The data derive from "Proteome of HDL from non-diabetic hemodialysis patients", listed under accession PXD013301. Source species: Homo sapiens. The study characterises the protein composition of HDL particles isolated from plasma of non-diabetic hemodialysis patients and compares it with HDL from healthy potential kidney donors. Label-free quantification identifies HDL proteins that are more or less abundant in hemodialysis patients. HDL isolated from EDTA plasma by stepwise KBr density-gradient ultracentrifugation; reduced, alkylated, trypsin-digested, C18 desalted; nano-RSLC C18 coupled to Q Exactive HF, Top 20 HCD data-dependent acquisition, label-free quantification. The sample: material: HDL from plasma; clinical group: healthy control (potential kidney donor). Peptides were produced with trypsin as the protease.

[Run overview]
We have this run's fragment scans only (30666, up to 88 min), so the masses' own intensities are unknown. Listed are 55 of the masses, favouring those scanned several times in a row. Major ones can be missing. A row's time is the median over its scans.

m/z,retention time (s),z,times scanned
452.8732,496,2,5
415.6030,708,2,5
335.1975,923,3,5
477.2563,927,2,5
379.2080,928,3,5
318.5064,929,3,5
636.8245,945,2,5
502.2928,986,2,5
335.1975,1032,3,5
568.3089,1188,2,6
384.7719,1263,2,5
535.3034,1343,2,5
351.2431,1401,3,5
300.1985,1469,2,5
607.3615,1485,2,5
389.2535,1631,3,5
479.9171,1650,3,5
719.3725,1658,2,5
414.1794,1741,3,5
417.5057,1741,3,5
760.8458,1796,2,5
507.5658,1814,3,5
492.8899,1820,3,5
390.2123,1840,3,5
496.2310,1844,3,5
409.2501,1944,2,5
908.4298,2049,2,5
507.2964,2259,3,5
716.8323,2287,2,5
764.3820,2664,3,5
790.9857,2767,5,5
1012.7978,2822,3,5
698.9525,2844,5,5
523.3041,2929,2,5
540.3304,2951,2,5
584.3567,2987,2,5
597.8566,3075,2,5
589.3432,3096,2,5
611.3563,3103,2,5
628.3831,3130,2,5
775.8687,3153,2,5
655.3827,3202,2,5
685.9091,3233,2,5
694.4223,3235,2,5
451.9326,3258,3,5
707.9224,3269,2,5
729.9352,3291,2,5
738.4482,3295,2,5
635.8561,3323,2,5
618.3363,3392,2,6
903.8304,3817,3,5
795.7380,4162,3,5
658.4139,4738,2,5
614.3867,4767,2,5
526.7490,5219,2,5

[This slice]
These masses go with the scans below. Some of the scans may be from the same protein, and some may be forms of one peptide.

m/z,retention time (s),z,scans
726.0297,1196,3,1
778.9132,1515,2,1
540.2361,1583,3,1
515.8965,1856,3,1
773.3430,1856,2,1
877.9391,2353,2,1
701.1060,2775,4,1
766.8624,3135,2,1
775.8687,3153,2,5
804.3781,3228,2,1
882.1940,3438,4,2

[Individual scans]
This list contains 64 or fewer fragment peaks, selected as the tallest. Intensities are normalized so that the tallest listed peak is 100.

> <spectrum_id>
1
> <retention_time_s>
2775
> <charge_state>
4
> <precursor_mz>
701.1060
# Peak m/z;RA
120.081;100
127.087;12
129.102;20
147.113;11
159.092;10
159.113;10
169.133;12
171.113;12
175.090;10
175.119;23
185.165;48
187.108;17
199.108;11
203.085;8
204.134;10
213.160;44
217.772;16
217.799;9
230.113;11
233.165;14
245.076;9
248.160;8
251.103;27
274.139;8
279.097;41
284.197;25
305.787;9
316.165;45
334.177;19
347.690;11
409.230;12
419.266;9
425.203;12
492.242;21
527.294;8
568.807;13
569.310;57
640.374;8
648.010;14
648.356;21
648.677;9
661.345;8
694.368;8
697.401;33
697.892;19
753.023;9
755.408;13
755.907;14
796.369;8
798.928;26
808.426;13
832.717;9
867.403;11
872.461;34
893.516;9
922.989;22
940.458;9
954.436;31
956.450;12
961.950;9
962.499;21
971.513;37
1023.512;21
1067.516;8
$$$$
Assignments: 175.119 [y1]; 409.230 [y3]; 694.368 [y5]; 347.690 [y5 2+]; 648.356 [y10 2+]; 697.892 [y11 2+]; 755.408 [y12 2+]; 798.928 [y13 2+]; 872.461 [y14 2+]; 922.989 [y15 2+]; 971.513 [y16 2+]; 648.010 [y16 3+]; 213.160 [b2]; 284.197 [b3]; 962.499 [y16-H2O 2+]; 185.165 [a2]; 171.113 [internal-PT-CO]; 175.090 [internal-AM-CO]; 199.108 [internal-PT]; 203.085 [internal-AM]; 245.076 [internal-ED]; 120.081 [immonium F]; 755.907 [y12 2+ iso1]
First choice: VLAMGEDGSPTFSDVLIFLDREPHR
Confidence: 99%
Source protein: Indian hedgehog protein (IHH, Q14623)

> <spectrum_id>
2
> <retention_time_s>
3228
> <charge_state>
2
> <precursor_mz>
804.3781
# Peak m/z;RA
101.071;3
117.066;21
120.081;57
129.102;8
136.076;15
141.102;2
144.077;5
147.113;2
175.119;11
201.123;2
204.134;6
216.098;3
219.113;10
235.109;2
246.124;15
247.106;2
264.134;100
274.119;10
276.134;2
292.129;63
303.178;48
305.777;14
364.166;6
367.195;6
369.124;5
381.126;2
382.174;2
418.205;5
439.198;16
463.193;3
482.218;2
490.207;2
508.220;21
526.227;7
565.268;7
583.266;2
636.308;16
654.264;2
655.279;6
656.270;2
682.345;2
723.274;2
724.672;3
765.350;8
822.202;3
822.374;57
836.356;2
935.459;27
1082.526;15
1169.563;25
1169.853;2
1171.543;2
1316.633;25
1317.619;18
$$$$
Assignments: 175.119 [y1]; 303.178 [y3]; 418.205 [y4]; 565.268 [y5]; 636.308 [y6]; 765.350 [y7]; 822.374 [y8]; 935.459 [y9]; 1082.526 [y10]; 1169.563 [y11]; 1316.633 [y12]; 292.129 [b2]; 439.198 [b3]; 526.227 [b4]; 274.119 [b2-H2O]; 508.220 [b4-H2O]; 655.279 [b5-H2O]; 117.066 [a1]; 264.134 [a2]; 219.113 [internal-AF]; 235.109 [internal-FS]; 364.166 [internal-FFS-H2O]; 382.174 [internal-FFS]; 120.081 [immonium F]
First choice: [+57.0215]-SFFSFLGEAFDGAR
Confidence: 70%
Source protein: Serum amyloid A-1 protein (SAA1, P0DJI8) (or a close relative), if the peptide is right

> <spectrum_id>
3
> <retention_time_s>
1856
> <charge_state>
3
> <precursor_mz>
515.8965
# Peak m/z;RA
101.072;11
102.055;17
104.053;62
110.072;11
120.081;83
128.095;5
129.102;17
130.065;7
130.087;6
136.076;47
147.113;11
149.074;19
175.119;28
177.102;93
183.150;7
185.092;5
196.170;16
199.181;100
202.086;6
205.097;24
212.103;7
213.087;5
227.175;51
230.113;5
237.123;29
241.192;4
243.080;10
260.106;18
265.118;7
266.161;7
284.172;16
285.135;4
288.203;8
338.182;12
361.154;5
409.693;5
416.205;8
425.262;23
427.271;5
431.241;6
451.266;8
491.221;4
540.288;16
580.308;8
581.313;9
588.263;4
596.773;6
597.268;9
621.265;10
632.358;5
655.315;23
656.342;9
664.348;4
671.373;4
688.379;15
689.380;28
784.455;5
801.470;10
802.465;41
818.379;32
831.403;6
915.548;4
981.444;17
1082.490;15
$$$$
Assignments: 175.119 [y1]; 288.203 [y2]; 425.262 [y3]; 540.288 [y4]; 655.315 [y5]; 818.379 [y6]; 409.693 [y6 2+]; 981.444 [y7]; 491.221 [y7 2+]; 1082.490 [y8]; 205.097 [b2]; 596.773 [y9-H2O 2+]; 597.268 [y9-NH3 2+]; 177.102 [a2]; 212.103 [internal-QT-H2O]; 230.113 [internal-QT]; 237.123 [internal-TY-CO]; 260.106 [internal-MQ]; 265.118 [internal-TY]; 361.154 [internal-MQT]; 101.072 [immonium Q]; 104.053 [immonium M]; 110.072 [immonium H]; 120.081 [immonium F]; 136.076 [immonium Y]
First choice: GFMQTYYDDHLR
Confidence: 99%
Source protein: Apolipoprotein C-IV (APOC4, P55056)

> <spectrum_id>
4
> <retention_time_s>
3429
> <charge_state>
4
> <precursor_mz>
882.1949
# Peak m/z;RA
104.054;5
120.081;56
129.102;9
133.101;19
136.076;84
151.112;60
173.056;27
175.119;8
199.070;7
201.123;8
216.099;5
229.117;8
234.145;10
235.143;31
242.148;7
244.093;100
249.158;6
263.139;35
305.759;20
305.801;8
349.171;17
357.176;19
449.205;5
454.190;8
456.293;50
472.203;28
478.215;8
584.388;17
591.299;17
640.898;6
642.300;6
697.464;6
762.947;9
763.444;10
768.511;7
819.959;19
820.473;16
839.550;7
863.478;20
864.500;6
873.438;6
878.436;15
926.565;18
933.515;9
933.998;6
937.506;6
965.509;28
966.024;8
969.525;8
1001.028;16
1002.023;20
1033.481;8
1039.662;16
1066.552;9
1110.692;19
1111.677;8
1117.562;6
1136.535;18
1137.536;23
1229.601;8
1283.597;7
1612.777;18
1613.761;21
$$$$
Assignments: 175.119 [y1]; 456.293 [y4]; 584.388 [y5]; 697.464 [y6]; 768.511 [y7]; 839.550 [y8]; 926.565 [y9]; 1039.662 [y10]; 1110.692 [y11]; 640.898 [y13 2+]; 965.509 [y20 2+]; 1001.028 [y21 2+]; 1066.552 [y22 2+]; 173.056 [b2]; 244.093 [b3]; 357.176 [b4]; 472.203 [b5]; 642.300 [b7]; 1033.481 [b10]; 454.190 [b5-H2O]; 1229.601 [b12-CH4SO]; 216.099 [a3]; 201.123 [internal-IS]; 229.117 [internal-ID]; 242.148 [internal-GAI]; 449.205 [internal-DLGY]; 104.054 [immonium M]; 136.076 [immonium Y]
First choice: DGAIDLGYDLLM[+15.9949]TMAGM[+31.9898]SGGPMGLAISAALKPALR
Confidence: 35%
Alternatives: DGAIDLGYDLLM[+15.9949]TMAGMSGGPM[+31.9898]GLAISAALKPALR, probability 35%; DGAIDLGYDLLMTMAGM[+31.9898]SGGPM[+15.9949]GLAISAALKPALR, probability 10%
Source protein: Apolipoprotein F (APOF, Q13790), if the peptide is right

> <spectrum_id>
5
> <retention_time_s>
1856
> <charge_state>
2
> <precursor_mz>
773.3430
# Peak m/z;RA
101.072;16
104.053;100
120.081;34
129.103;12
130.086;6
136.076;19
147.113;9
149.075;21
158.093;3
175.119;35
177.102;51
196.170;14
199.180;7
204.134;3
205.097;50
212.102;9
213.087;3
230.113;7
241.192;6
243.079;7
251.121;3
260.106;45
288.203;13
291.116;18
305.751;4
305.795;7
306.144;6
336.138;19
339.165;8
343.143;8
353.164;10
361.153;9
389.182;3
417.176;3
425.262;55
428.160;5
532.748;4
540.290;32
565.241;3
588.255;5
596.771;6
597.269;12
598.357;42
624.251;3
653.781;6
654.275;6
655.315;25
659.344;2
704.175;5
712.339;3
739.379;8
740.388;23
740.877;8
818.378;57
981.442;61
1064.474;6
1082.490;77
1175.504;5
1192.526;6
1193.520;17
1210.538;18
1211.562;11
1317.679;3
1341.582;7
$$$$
The same neutral mass as scan 3, in a different charge state and at about the same time. Recurring here: that scan's y1, y2, y3, y4, y5, y6, y7 and y8.
Assignments: 175.119 [y1]; 288.203 [y2]; 425.262 [y3]; 540.290 [y4]; 655.315 [y5]; 818.378 [y6]; 981.442 [y7]; 1082.490 [y8]; 1210.538 [y9]; 1341.582 [y10]; 205.097 [b2]; 336.138 [b3]; 565.241 [b5]; 158.093 [y1-NH3]; 1064.474 [y8-H2O]; 532.748 [y8-H2O 2+]; 1193.520 [y9-NH3]; 596.771 [y9-H2O 2+]; 597.269 [y9-NH3 2+]; 177.102 [a2]; 212.102 [internal-QT-H2O]; 230.113 [internal-QT]; 260.106 [internal-MQ]; 343.143 [internal-MQT-H2O]; 361.153 [internal-MQT]; 101.072 [immonium Q]; 104.053 [immonium M]; 120.081 [immonium F]; 136.076 [immonium Y]
First choice: GFMQTYYDDHLR
Confidence: 99%
Source protein: Apolipoprotein C-IV (APOC4, P55056)

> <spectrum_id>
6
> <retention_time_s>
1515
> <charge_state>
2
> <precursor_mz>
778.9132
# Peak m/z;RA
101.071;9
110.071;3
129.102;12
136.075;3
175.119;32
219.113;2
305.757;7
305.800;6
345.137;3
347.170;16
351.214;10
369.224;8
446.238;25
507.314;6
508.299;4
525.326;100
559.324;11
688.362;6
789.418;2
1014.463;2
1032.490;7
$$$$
Assignments: 175.119 [y1]; 525.326 [y4]; 219.113 [b2]; 347.170 [b3]; 446.238 [b4]; 559.324 [b5]; 688.362 [b6]; 789.418 [b7]; 1032.490 [b9]; 507.314 [y4-H2O]; 508.299 [y4-NH3]; 351.214 [internal-PPR]; 101.071 [immonium Q]
First choice: AFQVIETQDPPRR
Confidence: 99%
Source protein: Indian hedgehog protein (IHH, Q14623)

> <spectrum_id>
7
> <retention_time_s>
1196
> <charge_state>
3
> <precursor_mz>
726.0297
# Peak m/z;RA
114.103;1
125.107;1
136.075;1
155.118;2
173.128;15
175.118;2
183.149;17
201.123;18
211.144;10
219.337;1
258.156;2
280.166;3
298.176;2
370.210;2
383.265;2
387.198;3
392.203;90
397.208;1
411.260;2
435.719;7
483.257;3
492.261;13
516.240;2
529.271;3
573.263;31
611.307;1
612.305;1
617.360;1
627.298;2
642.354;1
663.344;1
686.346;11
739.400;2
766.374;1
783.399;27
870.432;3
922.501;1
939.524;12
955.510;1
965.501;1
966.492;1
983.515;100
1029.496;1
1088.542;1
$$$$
Assignments: -
First choice: unknown

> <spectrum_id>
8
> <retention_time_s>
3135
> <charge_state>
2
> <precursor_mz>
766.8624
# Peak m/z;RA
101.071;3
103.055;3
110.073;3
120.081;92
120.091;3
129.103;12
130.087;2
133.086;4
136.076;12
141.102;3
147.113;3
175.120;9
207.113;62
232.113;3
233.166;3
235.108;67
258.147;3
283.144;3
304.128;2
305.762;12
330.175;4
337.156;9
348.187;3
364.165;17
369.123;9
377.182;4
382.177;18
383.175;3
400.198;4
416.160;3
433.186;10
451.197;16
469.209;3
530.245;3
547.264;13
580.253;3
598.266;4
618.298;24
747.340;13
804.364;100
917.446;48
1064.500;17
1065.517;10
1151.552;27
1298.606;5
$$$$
Assignments: 175.120 [y1]; 400.198 [y4]; 547.264 [y5]; 618.298 [y6]; 747.340 [y7]; 804.364 [y8]; 917.446 [y9]; 1064.500 [y10]; 1151.552 [y11]; 1298.606 [y12]; 235.108 [b2]; 382.177 [b3]; 469.209 [b4]; 383.175 [y4-NH3]; 530.245 [y5-NH3]; 364.165 [b3-H2O]; 451.197 [b4-H2O]; 598.266 [b5-H2O]; 207.113 [a2]; 120.081 [immonium F]
First choice: SFFSFLGEAFD[-18.0106]GAR
Confidence: 85%
Source protein: Serum amyloid A-1 protein (SAA1, P0DJI8) (or a close relative)

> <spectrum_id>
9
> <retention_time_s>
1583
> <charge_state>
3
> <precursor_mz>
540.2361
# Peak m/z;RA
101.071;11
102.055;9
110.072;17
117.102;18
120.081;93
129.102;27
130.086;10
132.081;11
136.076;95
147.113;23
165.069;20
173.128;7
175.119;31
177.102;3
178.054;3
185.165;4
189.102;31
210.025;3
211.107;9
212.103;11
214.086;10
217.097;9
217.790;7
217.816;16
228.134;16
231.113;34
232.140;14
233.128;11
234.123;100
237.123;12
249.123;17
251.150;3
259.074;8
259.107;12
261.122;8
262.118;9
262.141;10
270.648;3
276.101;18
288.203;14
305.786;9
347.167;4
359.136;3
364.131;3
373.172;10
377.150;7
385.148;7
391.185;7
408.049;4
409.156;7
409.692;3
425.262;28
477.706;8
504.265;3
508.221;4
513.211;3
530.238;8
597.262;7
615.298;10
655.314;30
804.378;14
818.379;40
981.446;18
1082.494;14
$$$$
Relative to scan 5, this peptide measures about 73.02 Da heavier. The peaks in common include that scan's y1, y2, y3, y5, y6, y7 and y8. Moved by the same mass: scan 5's b3 to 409.156.
Assignments: 175.119 [y1]; 288.203 [y2]; 425.262 [y3]; 270.648 [y4 2+]; 655.314 [y5]; 818.379 [y6]; 409.692 [y6 2+]; 981.446 [y7]; 1082.494 [y8]; 262.118 [b2]; 409.156 [b3]; 597.262 [y9-NH3 2+]; 234.123 [a2]; 251.150 [internal-HL]; 276.101 [internal-M[+15.9949]Q]; 359.136 [internal-M[+15.9949]QT-H2O]; 377.150 [internal-M[+15.9949]QT]; 101.071 [immonium Q]; 110.072 [immonium H]; 120.081 [immonium F]; 136.076 [immonium Y]
First choice: [+57.0215]-GFM[+15.9949]QTYYDDHLR
Confidence: 70%
Source protein: Apolipoprotein C-IV (APOC4, P55056), if the peptide is right

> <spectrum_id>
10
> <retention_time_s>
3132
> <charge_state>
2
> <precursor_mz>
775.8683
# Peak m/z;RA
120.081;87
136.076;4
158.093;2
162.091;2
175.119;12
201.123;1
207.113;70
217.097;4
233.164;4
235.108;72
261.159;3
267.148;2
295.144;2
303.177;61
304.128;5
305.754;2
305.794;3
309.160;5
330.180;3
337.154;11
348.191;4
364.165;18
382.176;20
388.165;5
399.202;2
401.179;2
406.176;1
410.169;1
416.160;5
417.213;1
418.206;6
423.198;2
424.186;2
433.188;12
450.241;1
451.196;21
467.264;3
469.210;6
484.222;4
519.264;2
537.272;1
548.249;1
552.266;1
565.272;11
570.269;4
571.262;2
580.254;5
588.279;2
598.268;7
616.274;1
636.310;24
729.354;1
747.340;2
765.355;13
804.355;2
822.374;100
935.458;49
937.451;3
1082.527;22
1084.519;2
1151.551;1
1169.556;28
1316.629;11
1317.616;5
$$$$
Compared with scan 8, this peptide measures about 18.01 Da heavier. The peaks in common include that scan's b2, b3, b4 and y1. Moved by the same mass: that scan's y4 to 418.206, y5 to 565.272, y6 to 636.310, y7 to 765.355, y8 to 822.374.
Assignments: 175.119 [y1]; 303.177 [y3]; 418.206 [y4]; 565.272 [y5]; 636.310 [y6]; 765.355 [y7]; 822.374 [y8]; 935.458 [y9]; 1082.527 [y10]; 1169.556 [y11]; 1316.629 [y12]; 235.108 [b2]; 382.176 [b3]; 469.210 [b4]; 616.274 [b5]; 729.354 [b6]; 158.093 [y1-NH3]; 401.179 [y4-NH3]; 548.249 [y5-NH3]; 747.340 [y7-H2O]; 1151.551 [y11-H2O]; 217.097 [b2-H2O]; 364.165 [b3-H2O]; 451.196 [b4-H2O]; 598.268 [b5-H2O]; 207.113 [a2]; 588.279 [a5]; 233.164 [internal-FL-CO]; 261.159 [internal-FL]; 267.148 [internal-FF-CO]; 295.144 [internal-FF]; 330.180 [internal-SFL-H2O]; 348.191 [internal-SFL]; 120.081 [immonium F]
First choice: SFFSFLGEAFDGAR
Confidence: 99%
Source protein: Serum amyloid A-1 protein (SAA1, P0DJI8) (or a close relative)

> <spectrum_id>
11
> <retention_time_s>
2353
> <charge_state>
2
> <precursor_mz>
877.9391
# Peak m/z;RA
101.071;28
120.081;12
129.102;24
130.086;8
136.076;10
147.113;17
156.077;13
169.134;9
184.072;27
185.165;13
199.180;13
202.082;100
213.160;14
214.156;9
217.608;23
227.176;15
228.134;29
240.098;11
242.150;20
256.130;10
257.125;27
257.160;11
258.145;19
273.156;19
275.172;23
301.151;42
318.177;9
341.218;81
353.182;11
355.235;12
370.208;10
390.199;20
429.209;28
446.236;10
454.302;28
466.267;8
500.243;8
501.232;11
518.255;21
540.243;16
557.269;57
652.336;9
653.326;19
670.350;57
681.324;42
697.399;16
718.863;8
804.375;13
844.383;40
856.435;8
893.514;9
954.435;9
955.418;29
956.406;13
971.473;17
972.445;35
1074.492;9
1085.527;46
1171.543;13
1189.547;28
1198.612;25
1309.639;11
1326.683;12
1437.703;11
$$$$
Assignments: 147.113 [y1]; 275.172 [y2]; 390.199 [y3]; 518.255 [y4]; 681.324 [y5]; 844.383 [y6]; 972.445 [y7]; 1085.527 [y8]; 1198.612 [y9]; 202.082 [b2]; 301.151 [b3]; 429.209 [b4]; 557.269 [b5]; 670.350 [b6]; 129.102 [y1-H2O]; 130.086 [y1-NH3]; 257.160 [y2-H2O]; 258.145 [y2-NH3]; 500.243 [y4-H2O]; 501.232 [y4-NH3]; 954.435 [y7-H2O]; 955.418 [y7-NH3]; 1309.639 [y10-NH3]; 1437.703 [y11-NH3]; 718.863 [y11-H2O 2+]; 184.072 [b2-H2O]; 540.243 [b5-NH3]; 652.336 [b6-H2O]; 653.326 [b6-NH3]; 273.156 [a3]; 199.180 [internal-LI-CO]; 214.156 [internal-QL-CO]; 227.176 [internal-LI]; 228.134 [internal-VQ]; 242.150 [internal-QL]; 257.125 [internal-QQ]; 355.235 [internal-QLI]; 370.208 [internal-QQL]; 101.071 [immonium Q]; 136.076 [immonium Y]
First choice: [+57.0215]-SGVQQLIQYYQDQK
Confidence: 70%
Source protein: Apolipoprotein F (APOF, Q13790), if the peptide is right

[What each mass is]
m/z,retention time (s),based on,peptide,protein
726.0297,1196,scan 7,no label,-
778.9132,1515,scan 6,AFQVIETQDPPRR,IHH
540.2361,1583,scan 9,[+57.0215]-GFM[+15.9949]QTYYDDHLR (uncertain),"APOC4, if the peptide is right"
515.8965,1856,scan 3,GFMQTYYDDHLR,APOC4
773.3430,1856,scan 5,GFMQTYYDDHLR,APOC4
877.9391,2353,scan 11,[+57.0215]-SGVQQLIQYYQDQK (uncertain),"APOF, if the peptide is right"
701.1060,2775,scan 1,VLAMGEDGSPTFSDVLIFLDREPHR,IHH
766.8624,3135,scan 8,SFFSFLGEAFD[-18.0106]GAR,SAA1 (or a close relative)
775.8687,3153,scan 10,SFFSFLGEAFDGAR,SAA1 (or a close relative)
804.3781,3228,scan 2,[+57.0215]-SFFSFLGEAFDGAR (uncertain),"SAA1 (or a close relative), if the peptide is right"
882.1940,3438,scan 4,DGAIDLGYDLLM[+15.9949]TMAGM[+31.9898]SGGPMGLAISAALKPALR (only a guess),"APOF, if the peptide is right"

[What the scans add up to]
- Scans 1 and 6: 2 peptides of Indian hedgehog protein (IHH, Q14623). These scans cover residues 229-253 and 256-268 of its 411 residues.